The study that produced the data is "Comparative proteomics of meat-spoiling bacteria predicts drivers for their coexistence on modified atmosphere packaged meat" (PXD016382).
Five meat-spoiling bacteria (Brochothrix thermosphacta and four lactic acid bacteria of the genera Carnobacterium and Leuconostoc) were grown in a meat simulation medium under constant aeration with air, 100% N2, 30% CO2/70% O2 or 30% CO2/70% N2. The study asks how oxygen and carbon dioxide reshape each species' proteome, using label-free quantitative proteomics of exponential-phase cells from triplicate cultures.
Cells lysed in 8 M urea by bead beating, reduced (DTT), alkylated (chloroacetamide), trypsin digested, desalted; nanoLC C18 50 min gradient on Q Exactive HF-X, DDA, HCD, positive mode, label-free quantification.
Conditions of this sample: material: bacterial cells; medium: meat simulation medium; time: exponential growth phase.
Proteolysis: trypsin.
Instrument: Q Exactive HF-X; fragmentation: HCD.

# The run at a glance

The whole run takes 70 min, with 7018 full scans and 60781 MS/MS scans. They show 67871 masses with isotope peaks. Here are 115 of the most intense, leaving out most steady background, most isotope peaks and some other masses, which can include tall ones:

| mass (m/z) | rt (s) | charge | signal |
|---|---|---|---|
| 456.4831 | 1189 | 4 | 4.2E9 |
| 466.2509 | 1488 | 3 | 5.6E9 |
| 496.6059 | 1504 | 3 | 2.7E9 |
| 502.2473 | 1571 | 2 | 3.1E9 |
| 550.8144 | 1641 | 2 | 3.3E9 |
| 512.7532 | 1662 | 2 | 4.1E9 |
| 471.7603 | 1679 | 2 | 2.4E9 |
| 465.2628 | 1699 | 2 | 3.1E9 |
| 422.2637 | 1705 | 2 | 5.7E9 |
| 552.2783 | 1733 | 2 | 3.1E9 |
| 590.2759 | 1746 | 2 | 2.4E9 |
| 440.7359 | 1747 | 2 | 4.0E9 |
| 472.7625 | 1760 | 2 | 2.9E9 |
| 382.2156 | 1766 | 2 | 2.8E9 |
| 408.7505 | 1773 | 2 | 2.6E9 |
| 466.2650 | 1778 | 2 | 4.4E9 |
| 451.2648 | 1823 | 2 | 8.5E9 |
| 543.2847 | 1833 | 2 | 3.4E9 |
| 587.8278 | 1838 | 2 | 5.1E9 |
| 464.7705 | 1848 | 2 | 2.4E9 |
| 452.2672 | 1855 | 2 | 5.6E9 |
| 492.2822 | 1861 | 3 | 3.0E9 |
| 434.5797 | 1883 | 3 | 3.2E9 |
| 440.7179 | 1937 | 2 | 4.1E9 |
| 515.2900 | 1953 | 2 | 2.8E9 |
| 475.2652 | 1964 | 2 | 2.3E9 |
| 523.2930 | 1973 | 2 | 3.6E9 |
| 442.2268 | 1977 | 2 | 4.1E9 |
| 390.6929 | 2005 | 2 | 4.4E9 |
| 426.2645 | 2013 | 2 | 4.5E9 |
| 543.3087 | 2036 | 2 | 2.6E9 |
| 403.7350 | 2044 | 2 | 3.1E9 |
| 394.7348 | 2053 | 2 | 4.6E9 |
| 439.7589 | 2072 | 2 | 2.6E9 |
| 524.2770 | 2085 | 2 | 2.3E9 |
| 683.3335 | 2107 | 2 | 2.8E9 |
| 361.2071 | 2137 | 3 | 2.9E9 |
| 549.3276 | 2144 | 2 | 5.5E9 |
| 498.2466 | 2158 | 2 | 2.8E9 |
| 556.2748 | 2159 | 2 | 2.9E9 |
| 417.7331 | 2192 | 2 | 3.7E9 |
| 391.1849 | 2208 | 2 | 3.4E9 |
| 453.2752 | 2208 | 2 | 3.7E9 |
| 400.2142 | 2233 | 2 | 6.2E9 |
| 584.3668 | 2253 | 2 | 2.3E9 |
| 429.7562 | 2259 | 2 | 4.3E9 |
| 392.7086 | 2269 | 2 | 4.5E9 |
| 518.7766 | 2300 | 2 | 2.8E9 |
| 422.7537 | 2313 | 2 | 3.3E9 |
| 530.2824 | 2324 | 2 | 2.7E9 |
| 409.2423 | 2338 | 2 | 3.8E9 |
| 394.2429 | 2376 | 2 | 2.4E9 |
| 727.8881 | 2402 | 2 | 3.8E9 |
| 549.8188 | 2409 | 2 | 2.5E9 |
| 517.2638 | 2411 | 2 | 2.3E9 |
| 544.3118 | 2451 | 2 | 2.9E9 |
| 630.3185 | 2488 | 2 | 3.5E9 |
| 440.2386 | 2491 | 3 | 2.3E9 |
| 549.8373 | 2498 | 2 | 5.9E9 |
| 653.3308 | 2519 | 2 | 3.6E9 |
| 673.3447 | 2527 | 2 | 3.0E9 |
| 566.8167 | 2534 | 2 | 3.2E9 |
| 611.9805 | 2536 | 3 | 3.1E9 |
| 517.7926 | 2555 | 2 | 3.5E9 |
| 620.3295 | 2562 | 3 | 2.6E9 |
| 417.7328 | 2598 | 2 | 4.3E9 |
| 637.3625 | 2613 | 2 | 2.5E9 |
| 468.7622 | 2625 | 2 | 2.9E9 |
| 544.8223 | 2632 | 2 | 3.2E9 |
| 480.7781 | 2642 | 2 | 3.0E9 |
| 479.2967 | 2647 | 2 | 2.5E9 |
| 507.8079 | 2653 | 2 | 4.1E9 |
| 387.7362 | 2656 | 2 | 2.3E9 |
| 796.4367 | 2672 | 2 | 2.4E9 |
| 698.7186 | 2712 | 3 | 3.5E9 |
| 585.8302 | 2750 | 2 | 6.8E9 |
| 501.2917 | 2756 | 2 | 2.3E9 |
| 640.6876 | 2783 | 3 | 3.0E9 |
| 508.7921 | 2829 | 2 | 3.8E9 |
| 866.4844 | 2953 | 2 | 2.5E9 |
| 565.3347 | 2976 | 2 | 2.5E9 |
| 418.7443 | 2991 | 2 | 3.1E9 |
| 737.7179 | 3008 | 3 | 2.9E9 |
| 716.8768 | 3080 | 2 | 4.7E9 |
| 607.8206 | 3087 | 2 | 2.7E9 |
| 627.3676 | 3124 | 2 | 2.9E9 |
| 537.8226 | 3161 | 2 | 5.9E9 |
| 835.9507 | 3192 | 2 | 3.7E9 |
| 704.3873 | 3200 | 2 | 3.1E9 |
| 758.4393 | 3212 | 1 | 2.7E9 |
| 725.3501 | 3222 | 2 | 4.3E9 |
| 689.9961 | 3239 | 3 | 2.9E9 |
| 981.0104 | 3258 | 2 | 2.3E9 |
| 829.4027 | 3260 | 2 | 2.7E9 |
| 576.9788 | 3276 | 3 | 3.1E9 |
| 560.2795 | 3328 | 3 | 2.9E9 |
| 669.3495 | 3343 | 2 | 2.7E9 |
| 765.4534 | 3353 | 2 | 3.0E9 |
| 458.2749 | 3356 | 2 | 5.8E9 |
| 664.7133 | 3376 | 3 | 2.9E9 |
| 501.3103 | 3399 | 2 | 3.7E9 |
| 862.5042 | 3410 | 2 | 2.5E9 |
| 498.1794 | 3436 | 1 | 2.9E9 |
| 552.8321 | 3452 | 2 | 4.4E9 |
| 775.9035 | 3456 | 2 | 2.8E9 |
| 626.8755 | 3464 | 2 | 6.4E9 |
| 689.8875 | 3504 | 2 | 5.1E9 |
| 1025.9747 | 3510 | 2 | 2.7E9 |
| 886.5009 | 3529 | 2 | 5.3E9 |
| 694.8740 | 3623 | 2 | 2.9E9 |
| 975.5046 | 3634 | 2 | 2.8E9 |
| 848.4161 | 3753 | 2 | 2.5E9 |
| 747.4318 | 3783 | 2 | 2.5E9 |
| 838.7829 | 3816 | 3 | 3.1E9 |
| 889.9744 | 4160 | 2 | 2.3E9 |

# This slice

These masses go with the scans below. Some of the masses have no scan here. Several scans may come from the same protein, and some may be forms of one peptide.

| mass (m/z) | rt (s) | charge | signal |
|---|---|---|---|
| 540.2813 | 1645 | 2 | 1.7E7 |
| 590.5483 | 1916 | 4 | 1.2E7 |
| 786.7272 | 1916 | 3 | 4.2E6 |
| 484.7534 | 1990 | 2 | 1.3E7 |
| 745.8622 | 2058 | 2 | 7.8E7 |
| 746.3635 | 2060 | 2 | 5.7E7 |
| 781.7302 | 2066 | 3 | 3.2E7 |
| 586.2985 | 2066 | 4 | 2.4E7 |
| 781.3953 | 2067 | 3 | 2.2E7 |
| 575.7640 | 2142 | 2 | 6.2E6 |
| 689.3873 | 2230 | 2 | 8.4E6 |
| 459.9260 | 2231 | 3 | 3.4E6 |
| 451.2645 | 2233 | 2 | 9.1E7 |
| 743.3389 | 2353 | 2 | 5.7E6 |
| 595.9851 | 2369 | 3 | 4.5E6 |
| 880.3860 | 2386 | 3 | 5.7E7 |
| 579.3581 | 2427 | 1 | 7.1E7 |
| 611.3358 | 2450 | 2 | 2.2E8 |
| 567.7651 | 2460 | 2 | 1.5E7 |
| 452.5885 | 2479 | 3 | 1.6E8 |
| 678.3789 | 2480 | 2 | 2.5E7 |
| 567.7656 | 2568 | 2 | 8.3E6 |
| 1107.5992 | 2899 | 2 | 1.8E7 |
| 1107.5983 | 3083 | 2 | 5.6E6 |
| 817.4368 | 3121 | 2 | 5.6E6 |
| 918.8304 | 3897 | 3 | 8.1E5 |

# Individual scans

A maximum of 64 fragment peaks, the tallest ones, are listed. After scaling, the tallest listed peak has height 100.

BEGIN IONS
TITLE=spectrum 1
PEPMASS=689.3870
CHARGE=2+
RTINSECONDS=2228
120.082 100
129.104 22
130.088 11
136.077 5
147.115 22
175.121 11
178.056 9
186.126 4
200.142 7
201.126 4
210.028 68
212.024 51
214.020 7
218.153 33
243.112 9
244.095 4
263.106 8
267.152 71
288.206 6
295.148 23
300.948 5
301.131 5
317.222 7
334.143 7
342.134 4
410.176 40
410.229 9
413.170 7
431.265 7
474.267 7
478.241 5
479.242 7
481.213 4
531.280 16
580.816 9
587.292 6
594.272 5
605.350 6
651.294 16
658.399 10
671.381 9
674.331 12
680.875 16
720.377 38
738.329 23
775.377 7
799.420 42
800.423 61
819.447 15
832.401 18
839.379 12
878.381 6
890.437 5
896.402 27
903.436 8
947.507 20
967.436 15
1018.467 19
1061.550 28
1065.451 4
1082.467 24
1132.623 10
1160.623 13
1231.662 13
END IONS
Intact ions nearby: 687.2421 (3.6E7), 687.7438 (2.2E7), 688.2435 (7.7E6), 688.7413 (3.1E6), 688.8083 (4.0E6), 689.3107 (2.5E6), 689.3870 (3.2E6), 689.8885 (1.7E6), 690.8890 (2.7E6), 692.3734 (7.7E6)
Marked peaks: 129.10 y1-H2O, 130.09 y1-NH3, 136.08 immonium Y, 147.12 y1, 200.14 y2-H2O, 201.13 y2-NH3, 218.15 y2, 317.22 y3, 410.23 b7++, 431.27 y4, 531.28 b9++, 580.82 b10++, 605.35 b5, 658.40 y6, 680.88 precursor-NH3++, 720.38 b6, 819.45 b7, 947.51 b8, 1061.55 b9, 1132.62 a10, 1160.62 b10, 1231.66 b11
Top candidate: RITYADVQNVAK
Assignment confidence: 99%
Likely also present: FFDAGTSGGM(ox)SGAR/2 at m/z 688.81, with 175.12 y1, 295.15 b2, 410.18 b3, 481.21 b4, 594.27 y6, 651.29 y7, 738.33 y8, 839.38 y9, 896.40 y10, 967.44 y11, 1082.47 y12

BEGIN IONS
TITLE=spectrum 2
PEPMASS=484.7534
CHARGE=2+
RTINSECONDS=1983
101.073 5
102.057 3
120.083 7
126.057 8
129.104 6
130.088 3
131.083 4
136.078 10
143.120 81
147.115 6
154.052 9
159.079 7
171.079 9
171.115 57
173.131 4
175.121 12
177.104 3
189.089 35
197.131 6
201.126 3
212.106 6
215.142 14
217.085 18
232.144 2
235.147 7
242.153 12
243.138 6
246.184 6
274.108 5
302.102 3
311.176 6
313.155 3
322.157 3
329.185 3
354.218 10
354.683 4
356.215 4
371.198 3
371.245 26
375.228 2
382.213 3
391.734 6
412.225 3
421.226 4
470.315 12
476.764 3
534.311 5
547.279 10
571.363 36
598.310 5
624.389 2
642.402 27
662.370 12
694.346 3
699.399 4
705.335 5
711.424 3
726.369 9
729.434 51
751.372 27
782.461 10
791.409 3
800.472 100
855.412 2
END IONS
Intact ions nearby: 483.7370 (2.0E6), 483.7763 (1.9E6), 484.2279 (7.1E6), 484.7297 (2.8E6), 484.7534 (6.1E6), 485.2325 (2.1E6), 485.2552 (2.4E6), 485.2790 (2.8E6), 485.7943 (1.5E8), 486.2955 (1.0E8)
Marked peaks: 101.07 immonium Q, 102.06 immonium E, 136.08 immonium Y, 175.12 y1, 215.14 a2, 243.14 b2, 322.16 y2, 371.20 b3, 421.23 y3-CH4SO, 534.31 y4-CH4SO, 598.31 y4, 662.37 y5-CH4SO, 726.37 y5, 855.41 y6
Top candidate: LEQIYM(ox)R
Assignment confidence: 90%
Likely also present: SEGFGDEVK/2 at m/z 484.23, with 147.12 y1, 217.09 b2, 246.18 y2, 274.11 b3, 375.23 y3, 547.28 y5, 694.35 y6, 751.37 y7

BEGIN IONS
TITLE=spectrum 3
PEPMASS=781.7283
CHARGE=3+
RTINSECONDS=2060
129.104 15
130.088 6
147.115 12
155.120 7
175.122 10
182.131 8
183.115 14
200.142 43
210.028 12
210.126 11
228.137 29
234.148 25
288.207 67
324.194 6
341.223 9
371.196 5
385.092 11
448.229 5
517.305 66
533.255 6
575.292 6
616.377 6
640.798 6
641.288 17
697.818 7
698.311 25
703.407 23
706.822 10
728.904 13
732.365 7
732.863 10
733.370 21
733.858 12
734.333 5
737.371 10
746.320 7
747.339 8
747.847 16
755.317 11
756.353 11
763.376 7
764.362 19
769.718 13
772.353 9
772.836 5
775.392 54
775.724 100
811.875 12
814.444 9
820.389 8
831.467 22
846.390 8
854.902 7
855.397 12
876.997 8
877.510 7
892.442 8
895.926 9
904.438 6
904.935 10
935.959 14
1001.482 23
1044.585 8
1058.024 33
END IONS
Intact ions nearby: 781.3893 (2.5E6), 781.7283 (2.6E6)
Marked peaks: 129.10 y1-H2O, 130.09 y1-NH3, 147.12 y1, 200.14 a2, 210.13 b2-H2O, 228.14 b2, 234.15 y2, 324.19 b3-NH3, 341.22 b3, 371.20 internal SVPS, 517.31 y5, 533.26 b9-NH3++, 616.38 y6, 640.80 b11-H2O++, 641.29 b11-NH3++, 697.82 b12-H2O++, 698.31 b12-NH3++, 703.41 y7, 706.82 b12++, 747.85 b13-NH3++, 756.35 b13++, 775.39 precursor-H2O+++, 775.72 precursor-NH3+++, 811.88 b14-NH3++, 814.44 y8-NH3, 820.39 b14++, 831.47 y8, 854.90 b15-H2O++, 855.40 b15-NH3++, 892.44 y16++, 904.44 b16-H2O++, 904.94 b16-NH3++, 935.96 y17++, 1001.48 y18++, 1044.59 y10, 1058.02 y19++
Top candidate: QVIMSHRDDTDNVQSVPSVSK with an M+1 precursor
Assignment confidence: 99%

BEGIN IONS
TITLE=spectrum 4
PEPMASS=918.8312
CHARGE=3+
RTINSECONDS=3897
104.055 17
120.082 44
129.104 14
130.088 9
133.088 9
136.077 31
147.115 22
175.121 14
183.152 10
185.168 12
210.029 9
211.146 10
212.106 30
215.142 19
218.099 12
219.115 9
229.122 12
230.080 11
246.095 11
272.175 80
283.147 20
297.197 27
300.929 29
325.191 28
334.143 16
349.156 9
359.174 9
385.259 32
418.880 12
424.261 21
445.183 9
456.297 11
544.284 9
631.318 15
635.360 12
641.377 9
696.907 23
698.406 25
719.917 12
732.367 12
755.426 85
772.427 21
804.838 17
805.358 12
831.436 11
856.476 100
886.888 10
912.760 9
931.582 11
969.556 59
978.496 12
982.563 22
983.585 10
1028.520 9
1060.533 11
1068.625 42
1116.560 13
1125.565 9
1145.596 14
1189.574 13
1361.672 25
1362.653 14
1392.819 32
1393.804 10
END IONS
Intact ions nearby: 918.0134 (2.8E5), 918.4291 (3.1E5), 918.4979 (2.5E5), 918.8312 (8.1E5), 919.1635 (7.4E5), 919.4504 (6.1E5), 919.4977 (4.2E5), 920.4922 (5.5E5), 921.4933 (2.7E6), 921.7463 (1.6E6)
Marked peaks: 104.06 immonium M, 120.08 immonium F, 175.12 y1, 183.15 internal PL-CO, 211.15 internal PL, 212.11 internal PGG, 215.14 internal LT, 218.10 internal NM-CO, 219.12 b2, 246.10 internal NM, 272.18 y2, 325.19 internal PGGI, 334.14 b3, 385.26 y3, 424.26 internal PGGIV, 456.30 y4, 544.28 b5, 631.32 b6, 641.38 y6, 696.91 y15++, 698.41 y7, 732.37 b7, 755.43 y8, 831.44 b8, 856.48 y9, 969.56 y10, 1068.63 y11, 1116.56 b11, 1361.67 b13, 1392.82 y15
Top candidate: AFDPLSTVN(deam)GLNMPGGIVLTGGNAALPR with an M+1 precursor
Assignment confidence: 80%

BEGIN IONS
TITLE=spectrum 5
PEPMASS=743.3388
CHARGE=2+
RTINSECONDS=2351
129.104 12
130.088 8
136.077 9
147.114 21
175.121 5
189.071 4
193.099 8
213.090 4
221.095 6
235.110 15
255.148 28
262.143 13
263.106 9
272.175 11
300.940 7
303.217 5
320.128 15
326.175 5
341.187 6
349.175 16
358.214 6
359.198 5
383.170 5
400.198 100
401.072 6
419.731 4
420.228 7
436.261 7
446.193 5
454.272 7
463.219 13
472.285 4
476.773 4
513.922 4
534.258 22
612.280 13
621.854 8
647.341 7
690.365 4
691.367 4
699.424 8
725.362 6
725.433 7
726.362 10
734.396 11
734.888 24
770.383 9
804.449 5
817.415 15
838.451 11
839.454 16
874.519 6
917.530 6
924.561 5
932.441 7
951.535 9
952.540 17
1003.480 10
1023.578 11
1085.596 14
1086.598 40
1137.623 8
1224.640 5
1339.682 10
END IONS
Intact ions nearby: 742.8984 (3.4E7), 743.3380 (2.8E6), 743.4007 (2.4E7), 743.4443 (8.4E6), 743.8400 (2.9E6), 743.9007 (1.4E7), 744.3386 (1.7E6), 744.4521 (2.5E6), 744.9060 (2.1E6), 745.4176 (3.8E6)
Marked peaks: 129.10 y1-H2O, 130.09 y1-NH3, 136.08 immonium Y, 147.11 y1, 235.11 a2, 262.14 y2, 263.11 b2, 320.13 b3, 817.42 y8, 932.44 y9, 1003.48 y10
Top candidate: DFGYADPTQASADK
Assignment confidence: 99%

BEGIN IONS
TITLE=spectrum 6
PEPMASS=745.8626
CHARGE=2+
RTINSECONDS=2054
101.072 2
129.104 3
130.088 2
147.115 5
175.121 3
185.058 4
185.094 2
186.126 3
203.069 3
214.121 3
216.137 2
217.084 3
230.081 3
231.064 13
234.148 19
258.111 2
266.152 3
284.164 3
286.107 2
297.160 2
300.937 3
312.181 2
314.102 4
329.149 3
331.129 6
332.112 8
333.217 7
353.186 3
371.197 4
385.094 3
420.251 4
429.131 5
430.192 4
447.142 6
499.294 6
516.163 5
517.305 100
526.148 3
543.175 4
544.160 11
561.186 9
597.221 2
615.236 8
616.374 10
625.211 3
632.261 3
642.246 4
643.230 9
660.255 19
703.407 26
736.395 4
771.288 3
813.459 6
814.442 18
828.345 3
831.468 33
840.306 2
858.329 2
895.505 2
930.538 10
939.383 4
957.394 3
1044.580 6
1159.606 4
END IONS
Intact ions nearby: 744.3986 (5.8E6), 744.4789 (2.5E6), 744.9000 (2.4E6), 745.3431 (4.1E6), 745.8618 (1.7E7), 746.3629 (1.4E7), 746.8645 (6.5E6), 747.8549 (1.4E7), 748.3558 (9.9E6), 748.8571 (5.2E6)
Marked peaks: 101.07 immonium Q, 129.10 y1-H2O, 130.09 y1-NH3, 147.12 y1, 185.09 internal PS, 186.13 internal NV-CO, 203.07 a2, 214.12 internal NV, 216.14 y2-H2O, 217.08 internal DT, 230.08 internal DN, 231.06 b2, 234.15 y2, 266.15 internal SVP-H2O, 284.16 internal SVP, 314.10 b3-H2O, 329.15 internal DNV, 331.13 internal TDN, 332.11 b3, 333.22 y3, 371.20 internal SVPS, 420.25 y4, 429.13 b4-H2O, 447.14 b4, 499.29 y5-H2O, 517.31 y5, 543.18 b5-H2O, 544.16 b5-NH3, 561.19 b5, 616.37 y6, 632.26 a6, 642.25 b6-H2O, 643.23 b6-NH3, 660.26 b6, 703.41 y7, 771.29 b7-NH3, 813.46 y8-H2O, 814.44 y8-NH3, 831.47 y8, 858.33 b8-NH3, 930.54 y9, 957.39 b9-NH3, 1044.58 y10, 1159.61 y11
Top candidate: DDTDNVQSVPSVSK
Assignment confidence: 99%

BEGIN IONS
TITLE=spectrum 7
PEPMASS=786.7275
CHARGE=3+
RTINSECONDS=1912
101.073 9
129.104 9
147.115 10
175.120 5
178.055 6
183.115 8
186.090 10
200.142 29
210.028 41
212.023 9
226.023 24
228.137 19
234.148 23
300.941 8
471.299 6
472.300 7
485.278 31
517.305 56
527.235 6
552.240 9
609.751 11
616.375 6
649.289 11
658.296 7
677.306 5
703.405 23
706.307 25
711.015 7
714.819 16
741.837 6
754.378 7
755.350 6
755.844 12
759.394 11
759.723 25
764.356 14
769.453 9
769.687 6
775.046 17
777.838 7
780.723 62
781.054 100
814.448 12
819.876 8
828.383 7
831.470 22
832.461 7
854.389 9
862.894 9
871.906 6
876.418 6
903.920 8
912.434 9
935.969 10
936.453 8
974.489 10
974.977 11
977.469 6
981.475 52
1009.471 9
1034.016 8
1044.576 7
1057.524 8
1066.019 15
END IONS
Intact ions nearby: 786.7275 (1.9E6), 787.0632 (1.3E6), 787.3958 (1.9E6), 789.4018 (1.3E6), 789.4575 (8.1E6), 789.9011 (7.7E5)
Relative to scan 6, the neutral mass is about 867.45 Da heavier. Shared peaks include scan 6's y1, y2, y5, y6, y7, y8 and y10.
Marked peaks: 101.07 a1, 129.10 y1-H2O, 147.12 y1, 200.14 a2, 228.14 b2, 234.15 y2, 517.31 y5, 616.38 y6, 649.29 b11-NH3++, 703.41 y7, 706.31 b12-NH3++, 711.02 y19+++, 714.82 b12++, 755.35 b13-H2O++, 755.84 b13-NH3++, 764.36 b13++, 780.72 precursor-H2O+++, 781.05 precursor-NH3+++, 814.45 y8-NH3, 819.88 b14-NH3++, 828.38 b14++, 831.47 y8, 862.89 b15-H2O++, 871.91 b15++, 912.43 b16-H2O++, 935.97 y17++, 1009.47 y18++, 1034.02 y19-CH4SO++, 1044.58 y10, 1057.52 y19-NH3++, 1066.02 y19++
Top candidate: QVIM(ox)SHRDDTDNVQSVPSVSK
Assignment confidence: 99%

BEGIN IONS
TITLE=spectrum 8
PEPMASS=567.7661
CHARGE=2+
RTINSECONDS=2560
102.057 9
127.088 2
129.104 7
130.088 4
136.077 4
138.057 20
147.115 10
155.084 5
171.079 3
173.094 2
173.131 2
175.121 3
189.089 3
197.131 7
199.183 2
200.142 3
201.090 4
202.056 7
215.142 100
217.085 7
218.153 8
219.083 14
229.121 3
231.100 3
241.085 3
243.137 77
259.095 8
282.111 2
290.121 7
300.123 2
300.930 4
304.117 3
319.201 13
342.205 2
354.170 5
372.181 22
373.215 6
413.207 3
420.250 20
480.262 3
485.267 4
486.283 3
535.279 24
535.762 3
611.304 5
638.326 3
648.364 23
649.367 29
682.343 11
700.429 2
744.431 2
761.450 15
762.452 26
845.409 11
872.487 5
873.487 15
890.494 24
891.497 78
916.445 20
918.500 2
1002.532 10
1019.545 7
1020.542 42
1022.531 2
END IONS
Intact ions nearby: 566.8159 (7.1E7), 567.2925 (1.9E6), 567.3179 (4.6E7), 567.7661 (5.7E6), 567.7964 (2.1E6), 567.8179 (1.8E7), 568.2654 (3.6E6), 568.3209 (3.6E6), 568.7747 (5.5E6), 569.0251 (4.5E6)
Marked peaks: 136.08 immonium Y, 155.08 b2-CH4SO, 175.12 y1, 219.08 b2, 290.12 b3, 480.26 y4, 535.76 precursor-CH4SO++, 611.30 y5, 682.34 y6, 845.41 y7, 916.45 y8
Top candidate: AM(ox)AYAMFASR
Assignment confidence: 90%
Likely also present: IEELLDTTAK/2 at m/z 566.82, with 147.12 y1, 218.15 y2, 243.14 b2, 319.20 y3, 372.18 b3, 420.25 y4, 485.27 b4, 535.28 y5, 648.36 y6, 761.45 y7, 890.49 y8, 1019.55 y9

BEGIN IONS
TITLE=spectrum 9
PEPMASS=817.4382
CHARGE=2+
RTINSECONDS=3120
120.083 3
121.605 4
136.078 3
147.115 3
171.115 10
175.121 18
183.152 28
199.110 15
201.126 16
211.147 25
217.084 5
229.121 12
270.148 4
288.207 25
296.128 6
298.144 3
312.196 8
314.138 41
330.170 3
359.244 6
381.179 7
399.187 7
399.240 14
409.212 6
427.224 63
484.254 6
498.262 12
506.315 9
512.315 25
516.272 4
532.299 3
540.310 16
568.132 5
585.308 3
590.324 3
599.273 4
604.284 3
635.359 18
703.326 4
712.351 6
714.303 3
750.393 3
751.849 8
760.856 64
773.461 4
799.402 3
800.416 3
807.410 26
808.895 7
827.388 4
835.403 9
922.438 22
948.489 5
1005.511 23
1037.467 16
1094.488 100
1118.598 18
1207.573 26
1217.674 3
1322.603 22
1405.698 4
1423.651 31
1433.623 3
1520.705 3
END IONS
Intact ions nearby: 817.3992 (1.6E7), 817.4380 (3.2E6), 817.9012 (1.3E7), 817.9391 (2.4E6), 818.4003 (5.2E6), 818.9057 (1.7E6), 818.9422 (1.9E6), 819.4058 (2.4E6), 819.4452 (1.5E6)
Marked peaks: 136.08 immonium Y, 147.12 y1, 201.13 a2, 229.12 b2, 298.14 b3-H2O, 330.17 y3-NH3, 399.19 b4-H2O, 484.25 y4, 498.26 b5-H2O, 516.27 b5, 585.31 y5, 835.40 y7, 948.49 y8, 1005.51 y9, 1118.60 y10, 1217.67 y11
Top candidate: DISTVLGISYTHAEK
Assignment confidence: 99%

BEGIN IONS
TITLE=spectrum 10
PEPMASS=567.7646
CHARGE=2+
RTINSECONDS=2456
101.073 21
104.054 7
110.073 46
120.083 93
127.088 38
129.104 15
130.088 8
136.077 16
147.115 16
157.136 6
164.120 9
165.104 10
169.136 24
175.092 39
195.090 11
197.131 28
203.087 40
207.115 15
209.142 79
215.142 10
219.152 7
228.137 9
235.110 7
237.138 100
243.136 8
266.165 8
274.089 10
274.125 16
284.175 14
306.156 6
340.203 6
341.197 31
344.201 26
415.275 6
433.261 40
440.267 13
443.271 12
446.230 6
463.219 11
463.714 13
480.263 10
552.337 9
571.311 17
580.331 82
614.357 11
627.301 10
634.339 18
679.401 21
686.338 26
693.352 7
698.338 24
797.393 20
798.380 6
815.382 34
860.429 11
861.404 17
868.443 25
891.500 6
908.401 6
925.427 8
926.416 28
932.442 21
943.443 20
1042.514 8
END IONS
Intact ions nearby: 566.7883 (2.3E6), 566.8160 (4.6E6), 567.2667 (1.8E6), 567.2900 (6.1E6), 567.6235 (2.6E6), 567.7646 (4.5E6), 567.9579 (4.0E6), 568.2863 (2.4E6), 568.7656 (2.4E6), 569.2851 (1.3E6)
Marked peaks: 104.05 immonium M, 120.08 immonium F, 136.08 immonium Y, 175.09 a2, 203.09 b2, 274.13 b3, 480.26 y4, 627.30 y5, 634.34 y6-CH4SO, 698.34 y6, 861.40 y7, 868.44 y8-CH4SO, 932.44 y8
Top candidate: AMAYAM(ox)FASR
Assignment confidence: 99%

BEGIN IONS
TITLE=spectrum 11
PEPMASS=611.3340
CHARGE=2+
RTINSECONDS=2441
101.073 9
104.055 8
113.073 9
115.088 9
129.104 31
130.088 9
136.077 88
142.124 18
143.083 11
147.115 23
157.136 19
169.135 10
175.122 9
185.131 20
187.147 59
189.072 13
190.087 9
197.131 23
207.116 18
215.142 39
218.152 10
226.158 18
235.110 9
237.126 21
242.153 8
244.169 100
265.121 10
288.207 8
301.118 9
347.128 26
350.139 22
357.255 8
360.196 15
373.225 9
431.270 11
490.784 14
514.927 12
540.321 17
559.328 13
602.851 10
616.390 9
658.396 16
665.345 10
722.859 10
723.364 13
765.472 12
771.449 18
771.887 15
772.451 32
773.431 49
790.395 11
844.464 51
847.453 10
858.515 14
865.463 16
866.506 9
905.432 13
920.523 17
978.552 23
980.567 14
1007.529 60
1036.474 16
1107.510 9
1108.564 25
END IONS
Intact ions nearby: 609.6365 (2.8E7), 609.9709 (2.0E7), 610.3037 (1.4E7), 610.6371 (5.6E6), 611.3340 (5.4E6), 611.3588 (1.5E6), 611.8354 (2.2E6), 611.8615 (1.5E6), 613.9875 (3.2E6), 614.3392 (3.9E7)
Against scan 1, the neutral mass is about 156.11 Da lighter. The peaks in common include scan 1's y1, y2, y4 and y6.
Marked peaks: 101.07 immonium Q, 129.10 y1-H2O, 130.09 y1-NH3, 136.08 immonium Y, 147.12 y1, 187.15 a2, 197.13 b2-H2O, 215.14 b2, 218.15 y2, 350.14 internal YAD, 360.20 b3-H2O, 431.27 y4, 559.33 y5, 658.40 y6, 773.43 y7, 844.46 y8, 1007.53 y9
Top candidate: ITYADVQNVAK
Assignment confidence: 99%

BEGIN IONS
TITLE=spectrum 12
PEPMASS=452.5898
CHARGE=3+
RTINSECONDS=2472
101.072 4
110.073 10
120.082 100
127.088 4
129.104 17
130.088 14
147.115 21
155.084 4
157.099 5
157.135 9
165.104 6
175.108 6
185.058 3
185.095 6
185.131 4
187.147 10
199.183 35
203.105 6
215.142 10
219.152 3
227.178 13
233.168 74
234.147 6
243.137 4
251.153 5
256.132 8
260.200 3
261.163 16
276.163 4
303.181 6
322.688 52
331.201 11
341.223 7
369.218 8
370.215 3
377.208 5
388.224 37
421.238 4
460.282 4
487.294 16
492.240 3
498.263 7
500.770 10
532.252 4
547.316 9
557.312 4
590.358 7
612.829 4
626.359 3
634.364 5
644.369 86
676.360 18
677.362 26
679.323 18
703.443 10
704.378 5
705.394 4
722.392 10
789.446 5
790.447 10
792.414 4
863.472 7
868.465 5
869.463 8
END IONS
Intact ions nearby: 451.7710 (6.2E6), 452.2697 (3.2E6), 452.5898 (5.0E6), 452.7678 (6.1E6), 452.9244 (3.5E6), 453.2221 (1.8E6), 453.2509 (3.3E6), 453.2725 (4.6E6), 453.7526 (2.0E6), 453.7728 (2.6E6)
Marked peaks: 110.07 immonium H, 120.08 immonium F, 129.10 y1-H2O, 130.09 y1-NH3, 147.12 y1, 157.10 y3-H2O++, 215.14 a2, 234.15 y2, 243.14 b2, 331.20 y3, 370.22 y4-H2O, 388.22 y4, 487.29 y5, 500.77 y10++, 557.31 y11++, 612.83 y12-H2O++, 634.36 y6, 704.38 b7-H2O, 722.39 b7, 863.47 y9, 869.46 b8
Top candidate: LELHGTAFVGPSK
Assignment confidence: 99%

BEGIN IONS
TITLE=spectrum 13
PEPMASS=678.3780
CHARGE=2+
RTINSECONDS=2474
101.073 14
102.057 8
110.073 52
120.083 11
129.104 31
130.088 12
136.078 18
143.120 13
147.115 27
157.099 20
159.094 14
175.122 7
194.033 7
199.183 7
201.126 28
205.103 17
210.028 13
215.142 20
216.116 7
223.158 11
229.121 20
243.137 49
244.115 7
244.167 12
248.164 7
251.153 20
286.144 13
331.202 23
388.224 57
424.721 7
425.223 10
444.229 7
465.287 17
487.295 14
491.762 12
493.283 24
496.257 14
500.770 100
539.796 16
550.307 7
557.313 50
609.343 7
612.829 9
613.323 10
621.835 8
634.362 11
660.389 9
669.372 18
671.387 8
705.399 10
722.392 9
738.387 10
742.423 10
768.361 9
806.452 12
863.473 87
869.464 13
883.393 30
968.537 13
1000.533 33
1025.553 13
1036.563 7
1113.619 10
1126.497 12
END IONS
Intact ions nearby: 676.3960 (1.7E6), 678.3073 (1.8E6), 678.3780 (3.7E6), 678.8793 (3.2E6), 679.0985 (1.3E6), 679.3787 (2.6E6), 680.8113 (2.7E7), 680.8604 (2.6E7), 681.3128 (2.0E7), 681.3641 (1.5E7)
Same neutral mass as scan 12, at another charge and at about the same time. Shared peaks include scan 12's y1, y3, y4, y5, y6, y9, y10++ and y11++.
Marked peaks: 102.06 immonium E, 110.07 immonium H, 120.08 immonium F, 129.10 y1-H2O, 130.09 y1-NH3, 147.12 y1, 157.10 internal VG, 215.14 a2, 223.16 internal LH-CO, 243.14 b2, 251.15 internal LH, 331.20 y3, 388.22 y4, 465.29 a4, 487.30 y5, 491.76 y10-H2O++, 493.28 b4, 500.77 y10++, 550.31 b5, 557.31 y11++, 612.83 y12-H2O++, 613.32 y12-NH3++, 621.84 y12++, 634.36 y6, 669.37 precursor-H2O++, 705.40 y7, 722.39 b7, 806.45 y8, 863.47 y9, 869.46 b8, 968.54 b9, 1000.53 y10, 1025.55 b10, 1113.62 y11
Top candidate: LELHGTAFVGPSK
Assignment confidence: 99%

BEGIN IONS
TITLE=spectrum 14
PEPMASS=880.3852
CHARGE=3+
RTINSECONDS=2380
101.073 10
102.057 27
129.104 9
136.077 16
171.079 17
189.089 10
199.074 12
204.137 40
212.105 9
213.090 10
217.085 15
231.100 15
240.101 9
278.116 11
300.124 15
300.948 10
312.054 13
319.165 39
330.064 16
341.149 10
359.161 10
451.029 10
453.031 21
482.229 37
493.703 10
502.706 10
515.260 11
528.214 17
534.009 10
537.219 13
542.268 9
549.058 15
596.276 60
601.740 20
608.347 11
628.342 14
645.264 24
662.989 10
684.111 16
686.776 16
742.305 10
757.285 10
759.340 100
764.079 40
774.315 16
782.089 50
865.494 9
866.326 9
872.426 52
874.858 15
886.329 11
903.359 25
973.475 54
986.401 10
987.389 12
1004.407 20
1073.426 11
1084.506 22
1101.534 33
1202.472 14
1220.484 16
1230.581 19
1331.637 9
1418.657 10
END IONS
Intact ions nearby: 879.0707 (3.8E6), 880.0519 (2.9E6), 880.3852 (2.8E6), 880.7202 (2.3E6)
Marked peaks: 101.07 a1, 102.06 immonium E, 129.10 y1-H2O, 136.08 immonium Y, 171.08 internal TS-H2O, 189.09 internal TS, 199.07 b2-NH3, 204.14 y2, 213.09 internal ET-H2O, 217.09 internal SE, 231.10 internal ET, 278.12 internal YN, 319.17 y3, 341.15 internal TEQ-H2O, 359.16 internal TEQ, 482.23 y4, 493.70 b8-H2O++, 502.71 b8++, 537.22 b9-H2O++, 542.27 y9-H2O++, 596.28 y5, 601.74 b10-H2O++, 757.29 b6-NH3, 759.34 y6, 774.32 b6, 872.43 y7, 874.86 b15-H2O++, 886.33 b7-NH3, 903.36 b7, 973.48 y8, 986.40 b8-H2O, 987.39 b8-NH3, 1004.41 b8, 1073.43 b9-H2O, 1084.51 y9-NH3, 1101.53 y9, 1202.47 b10-H2O, 1220.48 b10, 1230.58 y10, 1331.64 y11, 1418.66 y12
Top candidate: QSHEYEETSESTEQTLYNYDGK with an M+1 precursor
Assignment confidence: 99%

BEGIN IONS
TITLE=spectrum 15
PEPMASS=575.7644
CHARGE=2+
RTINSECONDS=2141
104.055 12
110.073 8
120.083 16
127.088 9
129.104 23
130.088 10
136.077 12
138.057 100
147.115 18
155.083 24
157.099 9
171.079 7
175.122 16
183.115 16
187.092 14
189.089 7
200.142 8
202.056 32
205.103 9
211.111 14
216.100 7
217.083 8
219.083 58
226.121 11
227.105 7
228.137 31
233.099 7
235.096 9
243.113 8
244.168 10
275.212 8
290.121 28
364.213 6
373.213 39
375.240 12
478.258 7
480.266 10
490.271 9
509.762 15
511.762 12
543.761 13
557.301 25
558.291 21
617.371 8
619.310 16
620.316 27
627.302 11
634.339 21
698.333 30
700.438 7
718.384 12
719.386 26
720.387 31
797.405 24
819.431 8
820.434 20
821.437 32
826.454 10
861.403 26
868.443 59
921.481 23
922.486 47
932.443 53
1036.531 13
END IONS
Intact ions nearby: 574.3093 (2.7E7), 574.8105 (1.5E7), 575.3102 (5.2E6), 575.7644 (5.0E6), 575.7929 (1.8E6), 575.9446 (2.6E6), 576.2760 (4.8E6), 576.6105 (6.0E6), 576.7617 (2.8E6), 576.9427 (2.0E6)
Relative to scan 8, the neutral mass is about 16.00 Da heavier. Recurring here: that scan's b2, b3, y1 and y4. Shifted by that mass: scan 8's y5 to 627.30, y6 to 698.33, y7 to 861.40, y8 to 932.44.
Marked peaks: 104.06 immonium M, 120.08 immonium F, 136.08 immonium Y, 155.08 b2-CH4SO, 175.12 y1, 219.08 b2, 226.12 b3-CH4SO, 290.12 b3, 480.27 y4, 543.76 precursor-CH4SO++, 627.30 y5, 634.34 y6-CH4SO, 698.33 y6, 797.41 y7-CH4SO, 861.40 y7, 868.44 y8-CH4SO, 932.44 y8
Top candidate: AM(ox)AYAM(ox)FASR
Assignment confidence: 99%
Likely also present: LNTTVEDVTR/2 at m/z 574.31, with 228.14 b2, 375.24 y3, 490.27 y4, 619.31 y5, 718.38 y6, 819.43 y7

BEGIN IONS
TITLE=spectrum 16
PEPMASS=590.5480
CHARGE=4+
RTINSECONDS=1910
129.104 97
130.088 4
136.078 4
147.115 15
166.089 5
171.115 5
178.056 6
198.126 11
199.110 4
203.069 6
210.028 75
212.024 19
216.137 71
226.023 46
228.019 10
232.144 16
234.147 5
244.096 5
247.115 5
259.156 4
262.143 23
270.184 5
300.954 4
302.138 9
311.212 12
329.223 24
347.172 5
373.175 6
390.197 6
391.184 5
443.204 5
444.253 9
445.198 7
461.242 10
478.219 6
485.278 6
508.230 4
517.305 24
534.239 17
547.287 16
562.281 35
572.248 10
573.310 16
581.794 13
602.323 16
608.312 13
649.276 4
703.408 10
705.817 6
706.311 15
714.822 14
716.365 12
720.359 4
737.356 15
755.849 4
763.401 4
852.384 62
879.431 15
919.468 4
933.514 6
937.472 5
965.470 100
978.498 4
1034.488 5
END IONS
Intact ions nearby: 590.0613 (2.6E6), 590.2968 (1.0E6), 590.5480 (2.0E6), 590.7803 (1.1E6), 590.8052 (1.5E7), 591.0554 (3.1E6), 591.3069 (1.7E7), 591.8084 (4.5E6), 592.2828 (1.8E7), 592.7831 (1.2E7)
Marked peaks: 129.10 y1-H2O, 130.09 y1-NH3, 147.12 y1, 216.14 y2-H2O, 234.15 y2, 259.16 y5++, 517.31 y5, 703.41 y7, 705.82 b12-H2O++, 706.31 b12-NH3++, 714.82 b12++, 755.85 b13-NH3++, 965.47 b8-H2O
Top candidate: QVIM(ox)SHRDDTDNVQSVPSVSK with an M+1 precursor
Assignment confidence: 85%

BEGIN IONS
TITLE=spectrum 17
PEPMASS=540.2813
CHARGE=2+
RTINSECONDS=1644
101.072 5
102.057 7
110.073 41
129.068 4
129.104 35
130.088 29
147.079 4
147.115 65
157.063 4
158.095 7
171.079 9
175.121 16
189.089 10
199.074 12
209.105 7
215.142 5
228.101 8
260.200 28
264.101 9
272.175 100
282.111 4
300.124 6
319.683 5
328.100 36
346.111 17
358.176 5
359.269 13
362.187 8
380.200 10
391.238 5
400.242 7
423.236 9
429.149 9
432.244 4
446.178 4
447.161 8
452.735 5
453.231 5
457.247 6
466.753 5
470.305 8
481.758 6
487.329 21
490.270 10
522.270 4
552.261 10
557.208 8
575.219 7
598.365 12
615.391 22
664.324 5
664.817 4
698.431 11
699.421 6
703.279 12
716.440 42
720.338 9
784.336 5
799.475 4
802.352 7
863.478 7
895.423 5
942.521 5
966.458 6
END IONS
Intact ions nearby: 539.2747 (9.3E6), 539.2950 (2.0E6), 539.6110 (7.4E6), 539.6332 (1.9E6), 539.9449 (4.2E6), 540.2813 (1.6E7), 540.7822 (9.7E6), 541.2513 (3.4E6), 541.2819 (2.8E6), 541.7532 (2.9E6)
Marked peaks: 101.07 immonium Q, 102.06 a1, 129.10 y1-H2O, 130.09 y1-NH3, 147.12 y1, 189.09 a2, 199.07 b2-H2O, 260.20 y2, 300.12 b3-CH4SO, 346.11 b3-H2O, 358.18 internal TQQ, 359.27 y3, 400.24 y7-CH4SO++, 423.24 y7-H2O++, 432.24 y7++, 447.16 b4-H2O, 457.25 internal TQQV, 466.75 y8-H2O++, 470.31 y4-NH3, 487.33 y4, 575.22 b5-H2O, 598.37 y5-NH3, 615.39 y5, 698.43 y6-H2O, 703.28 b6-H2O, 716.44 y6, 799.48 y7-CH4SO, 802.35 b7-H2O, 863.48 y7
Top candidate: ESM(ox)TQQVIK
Assignment confidence: 99%

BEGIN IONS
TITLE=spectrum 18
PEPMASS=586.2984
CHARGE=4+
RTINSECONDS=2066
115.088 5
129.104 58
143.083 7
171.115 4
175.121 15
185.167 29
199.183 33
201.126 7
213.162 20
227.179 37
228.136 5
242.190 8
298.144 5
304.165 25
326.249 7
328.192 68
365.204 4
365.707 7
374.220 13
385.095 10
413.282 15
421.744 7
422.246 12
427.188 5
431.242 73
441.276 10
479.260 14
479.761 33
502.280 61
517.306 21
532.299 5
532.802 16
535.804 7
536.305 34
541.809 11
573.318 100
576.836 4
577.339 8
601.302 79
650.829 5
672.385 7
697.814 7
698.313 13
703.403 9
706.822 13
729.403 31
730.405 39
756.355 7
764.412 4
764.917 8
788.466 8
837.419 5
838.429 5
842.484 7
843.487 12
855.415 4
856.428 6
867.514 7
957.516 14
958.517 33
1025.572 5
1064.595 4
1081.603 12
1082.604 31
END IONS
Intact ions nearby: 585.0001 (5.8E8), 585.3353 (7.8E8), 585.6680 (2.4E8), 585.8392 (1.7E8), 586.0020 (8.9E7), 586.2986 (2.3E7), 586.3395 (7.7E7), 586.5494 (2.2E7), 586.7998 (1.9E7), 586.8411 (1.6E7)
Against scan 7, this peptide measures about 16.00 Da lighter. The peaks in common include scan 7's b2, y5 and y7. Shifted by that mass, divided by the ion's charge: that scan's b12++ to 706.82, b13++ to 756.36.
Marked peaks: 129.10 y1-H2O, 228.14 b2, 517.31 y5, 697.81 b12-H2O++, 698.31 b12-NH3++, 703.40 y7, 706.82 b12++, 756.36 b13++
Top candidate: QVIMSHRDDTDNVQSVPSVSK
Assignment confidence: 90%
Likely also present: ILVKPAEEGSGVAAGGAAR/3 at m/z 585.00, with 175.12 y1, 227.18 b2, 326.25 b3, 374.22 y4, 431.24 y5, 502.28 y6, 573.32 y7, 672.39 y8, 729.40 y9, 1081.60 b11

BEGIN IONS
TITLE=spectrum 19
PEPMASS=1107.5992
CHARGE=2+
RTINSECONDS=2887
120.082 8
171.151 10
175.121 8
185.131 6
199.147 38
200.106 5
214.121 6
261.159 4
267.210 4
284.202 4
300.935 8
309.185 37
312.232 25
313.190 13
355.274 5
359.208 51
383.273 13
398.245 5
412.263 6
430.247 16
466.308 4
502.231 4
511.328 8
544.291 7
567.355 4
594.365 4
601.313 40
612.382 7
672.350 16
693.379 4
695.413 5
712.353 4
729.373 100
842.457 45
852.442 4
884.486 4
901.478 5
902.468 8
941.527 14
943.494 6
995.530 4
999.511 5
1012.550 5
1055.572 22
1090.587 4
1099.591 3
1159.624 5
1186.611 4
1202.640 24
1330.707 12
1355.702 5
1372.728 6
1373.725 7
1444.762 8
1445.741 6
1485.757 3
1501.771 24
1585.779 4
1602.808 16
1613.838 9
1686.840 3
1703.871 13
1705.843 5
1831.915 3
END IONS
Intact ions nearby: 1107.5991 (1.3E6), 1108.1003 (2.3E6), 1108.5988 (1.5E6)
Marked peaks: 120.08 immonium F, 171.15 a2, 175.12 y1, 185.13 internal IA, 199.15 b2, 200.11 internal AQ, 214.12 internal NV, 284.20 internal VIA, 312.23 b3, 313.19 internal IAQ, 355.27 a4, 359.21 y3, 383.27 b4, 412.26 internal VIAQ, 430.25 y4, 511.33 b5, 544.29 y5, 594.37 b6-H2O, 601.31 y6, 612.38 b6, 672.35 y7, 695.41 b7-H2O, 712.35 y8-NH3, 729.37 y8, 842.46 y9, 852.44 y17++, 884.49 b9, 941.53 y10, 995.53 b10-NH3, 1012.55 b10, 1055.57 y11, 1159.62 b11, 1202.64 y12, 1330.71 y13, 1355.70 b13-NH3, 1372.73 b13, 1373.73 b13 iso1, 1501.77 y15, 1585.78 y16-NH3, 1602.81 y16, 1686.84 y17-NH3, 1703.87 y17, 1831.92 y18
Top candidate: VVIAQTTGNQFNVIGAGNAPSR
Assignment confidence: 99%

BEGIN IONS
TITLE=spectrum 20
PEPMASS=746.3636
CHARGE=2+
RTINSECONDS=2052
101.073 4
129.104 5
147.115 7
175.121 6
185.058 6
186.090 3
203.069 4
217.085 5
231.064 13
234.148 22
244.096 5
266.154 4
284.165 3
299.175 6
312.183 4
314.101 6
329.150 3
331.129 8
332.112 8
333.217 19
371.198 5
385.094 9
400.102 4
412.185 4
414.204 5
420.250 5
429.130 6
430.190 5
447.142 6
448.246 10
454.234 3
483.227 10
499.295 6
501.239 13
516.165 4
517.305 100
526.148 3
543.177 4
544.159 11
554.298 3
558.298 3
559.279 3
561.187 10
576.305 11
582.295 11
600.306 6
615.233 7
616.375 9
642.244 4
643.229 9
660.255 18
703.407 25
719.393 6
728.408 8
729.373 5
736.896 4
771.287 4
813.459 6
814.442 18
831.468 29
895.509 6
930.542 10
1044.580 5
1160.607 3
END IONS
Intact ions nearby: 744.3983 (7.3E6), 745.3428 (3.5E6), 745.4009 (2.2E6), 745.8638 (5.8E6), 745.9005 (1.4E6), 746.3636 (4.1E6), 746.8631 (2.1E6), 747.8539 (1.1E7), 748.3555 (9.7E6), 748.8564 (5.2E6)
Marked peaks: 101.07 immonium Q, 129.10 y1-H2O, 147.12 y1, 203.07 a2, 217.09 internal DT, 231.06 b2, 234.15 y2, 266.15 internal SVP-H2O, 284.17 internal SVP, 314.10 b3-H2O, 329.15 internal DNV, 331.13 internal TDN, 332.11 b3, 333.22 y3, 371.20 internal SVPS, 420.25 y4, 429.13 b4-H2O, 447.14 b4, 499.30 y5-H2O, 517.31 y5, 543.18 b5-H2O, 544.16 b5-NH3, 561.19 b5, 616.38 y6, 642.24 b6-H2O, 643.23 b6-NH3, 660.26 b6, 703.41 y7, 771.29 b7-NH3, 813.46 y8-H2O, 814.44 y8-NH3, 831.47 y8, 930.54 y9, 1044.58 y10
Top candidate: DDTDNVQSVPSVSK with an M+1 precursor
Assignment confidence: 99%

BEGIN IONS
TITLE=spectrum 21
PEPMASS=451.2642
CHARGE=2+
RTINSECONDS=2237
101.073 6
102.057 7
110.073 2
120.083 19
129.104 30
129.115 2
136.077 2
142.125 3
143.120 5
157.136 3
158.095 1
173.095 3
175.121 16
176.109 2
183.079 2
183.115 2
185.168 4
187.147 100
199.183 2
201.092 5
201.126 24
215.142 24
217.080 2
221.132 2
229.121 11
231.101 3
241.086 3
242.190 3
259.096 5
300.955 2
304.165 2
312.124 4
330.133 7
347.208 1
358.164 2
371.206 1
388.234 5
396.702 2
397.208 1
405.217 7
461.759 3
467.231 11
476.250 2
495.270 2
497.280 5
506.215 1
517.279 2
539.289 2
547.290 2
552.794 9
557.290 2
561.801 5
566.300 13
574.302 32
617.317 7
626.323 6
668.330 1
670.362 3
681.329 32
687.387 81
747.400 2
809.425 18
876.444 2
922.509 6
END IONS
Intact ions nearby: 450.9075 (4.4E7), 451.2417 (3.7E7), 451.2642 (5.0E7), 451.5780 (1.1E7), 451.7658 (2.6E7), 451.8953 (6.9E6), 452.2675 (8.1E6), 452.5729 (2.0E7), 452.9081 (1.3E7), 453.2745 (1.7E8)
Marked peaks: 102.06 immonium E, 129.12 immonium R, 158.10 y1-NH3, 175.12 y1, 187.15 a2, 215.14 b2, 371.21 y3-NH3, 388.23 y3, 517.28 y4, 574.30 y5, 670.36 y6-NH3, 687.39 y6
Top candidate: TILGENVR
Assignment confidence: 99%
Likely also present: VEEALKDVYER/3 at m/z 450.91, with 229.12 b2, 304.17 y2, 358.16 b3, 467.23 y3, 566.30 y4, 681.33 y5, 809.43 y6, 922.51 y7

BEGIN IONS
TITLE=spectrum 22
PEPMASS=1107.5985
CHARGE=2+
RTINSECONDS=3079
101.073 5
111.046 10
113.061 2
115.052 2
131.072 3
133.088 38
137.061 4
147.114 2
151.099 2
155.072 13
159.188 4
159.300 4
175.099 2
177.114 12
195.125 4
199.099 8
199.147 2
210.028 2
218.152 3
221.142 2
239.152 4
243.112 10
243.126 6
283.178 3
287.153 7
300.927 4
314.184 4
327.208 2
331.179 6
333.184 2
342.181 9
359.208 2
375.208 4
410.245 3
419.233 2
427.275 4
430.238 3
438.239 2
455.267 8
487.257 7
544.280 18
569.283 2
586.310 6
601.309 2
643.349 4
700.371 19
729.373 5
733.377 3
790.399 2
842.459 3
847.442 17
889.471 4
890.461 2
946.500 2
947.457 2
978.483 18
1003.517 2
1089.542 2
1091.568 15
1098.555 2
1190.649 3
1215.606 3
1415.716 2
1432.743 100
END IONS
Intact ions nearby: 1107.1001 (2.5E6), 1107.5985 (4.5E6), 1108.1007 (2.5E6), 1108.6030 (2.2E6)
Same precursor as scan 19, but 3 min later. The peaks in common include that scan's b2, y3, y4, y5, y6, y8 and y9.
Marked peaks: 101.07 immonium Q, 199.15 b2, 342.18 y3-NH3, 359.21 y3, 430.24 y4, 544.28 y5, 601.31 y6, 729.37 y8, 842.46 y9
Top candidate: VVIAQTTGNQFNVIGAGNAPSR
Assignment confidence: 90%

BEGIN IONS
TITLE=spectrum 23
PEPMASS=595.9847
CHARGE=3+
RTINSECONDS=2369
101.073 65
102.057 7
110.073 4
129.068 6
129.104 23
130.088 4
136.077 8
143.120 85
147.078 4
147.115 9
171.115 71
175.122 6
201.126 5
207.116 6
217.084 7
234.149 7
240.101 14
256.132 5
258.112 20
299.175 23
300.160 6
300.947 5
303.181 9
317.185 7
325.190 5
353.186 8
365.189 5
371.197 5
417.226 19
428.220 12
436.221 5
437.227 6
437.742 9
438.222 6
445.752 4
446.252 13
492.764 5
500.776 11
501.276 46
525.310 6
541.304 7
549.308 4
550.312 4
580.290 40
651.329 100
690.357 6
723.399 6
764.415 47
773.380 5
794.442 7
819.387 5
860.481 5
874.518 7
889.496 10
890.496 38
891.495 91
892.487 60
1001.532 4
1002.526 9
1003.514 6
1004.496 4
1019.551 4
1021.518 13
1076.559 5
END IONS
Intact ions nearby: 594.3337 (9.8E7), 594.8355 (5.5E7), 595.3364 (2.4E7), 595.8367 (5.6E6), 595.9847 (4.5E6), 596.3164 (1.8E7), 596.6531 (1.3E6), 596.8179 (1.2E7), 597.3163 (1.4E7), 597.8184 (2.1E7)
Marked peaks: 110.07 immonium H, 130.09 y1-NH3, 147.12 y1, 819.39 y8
Top candidate: LKFNHVDLEGGDNVTK
Assignment confidence: 60%

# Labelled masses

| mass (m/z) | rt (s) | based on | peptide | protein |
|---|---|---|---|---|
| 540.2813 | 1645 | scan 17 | ESM(ox)TQQVIK | ftsA |
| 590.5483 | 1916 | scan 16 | QVIM(ox)SHRDDTDNVQSVPSVSK with an M+1 precursor | ftsA |
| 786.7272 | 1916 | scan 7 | QVIM(ox)SHRDDTDNVQSVPSVSK | ftsA |
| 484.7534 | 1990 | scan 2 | LEQIYM(ox)R | ftsA |
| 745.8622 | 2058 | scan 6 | DDTDNVQSVPSVSK | ftsA |
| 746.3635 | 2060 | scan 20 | DDTDNVQSVPSVSK with an M+1 precursor | ftsA |
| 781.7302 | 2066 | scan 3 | QVIMSHRDDTDNVQSVPSVSK with an M+1 precursor | ftsA |
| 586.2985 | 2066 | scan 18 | QVIMSHRDDTDNVQSVPSVSK | ftsA |
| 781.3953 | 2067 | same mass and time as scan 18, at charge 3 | QVIMSHRDDTDNVQSVPSVSK | ftsA |
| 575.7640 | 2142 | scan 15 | AM(ox)AYAM(ox)FASR | ftsA |
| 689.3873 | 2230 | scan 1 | RITYADVQNVAK | ftsA |
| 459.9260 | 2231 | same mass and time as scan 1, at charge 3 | RITYADVQNVAK | ftsA |
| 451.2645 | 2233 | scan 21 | TILGENVR | ftsA |
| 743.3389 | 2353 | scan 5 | DFGYADPTQASADK | ftsA |
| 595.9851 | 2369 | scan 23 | LKFNHVDLEGGDNVTK (uncertain) | ftsA, if the peptide is right |
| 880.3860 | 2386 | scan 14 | QSHEYEETSESTEQTLYNYDGK with an M+1 precursor | ftsA |
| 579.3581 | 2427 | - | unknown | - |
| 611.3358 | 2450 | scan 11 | ITYADVQNVAK | ftsA |
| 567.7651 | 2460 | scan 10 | AMAYAM(ox)FASR | ftsA |
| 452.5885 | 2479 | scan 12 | LELHGTAFVGPSK | ftsA |
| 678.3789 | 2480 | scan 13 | LELHGTAFVGPSK | ftsA |
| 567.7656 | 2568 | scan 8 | AM(ox)AYAMFASR | ftsA |
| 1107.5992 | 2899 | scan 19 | VVIAQTTGNQFNVIGAGNAPSR | ftsA |
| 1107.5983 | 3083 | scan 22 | VVIAQTTGNQFNVIGAGNAPSR | ftsA |
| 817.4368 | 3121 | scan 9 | DISTVLGISYTHAEK | ftsA |
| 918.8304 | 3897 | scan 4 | AFDPLSTVN(deam)GLNMPGGIVLTGGNAALPR with an M+1 precursor (uncertain) | ftsA, if the peptide is right |

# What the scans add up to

- Scans 1, 2, 3, 5, 6, 7, 8, 9, 10, 11, 12, 13, 14, 15, 16, 17, 18, 19, 20, 21 and 22: 13 peptides of Cell division protein FtsA (ftsA, A0AB35FZ09). These scans cover residues 19-40, 101-112, 152-164, 240-254, 258-271, 299-305, 340-347 and 364-425 of its 449 residues. Scans 4 and 23 may belong here too.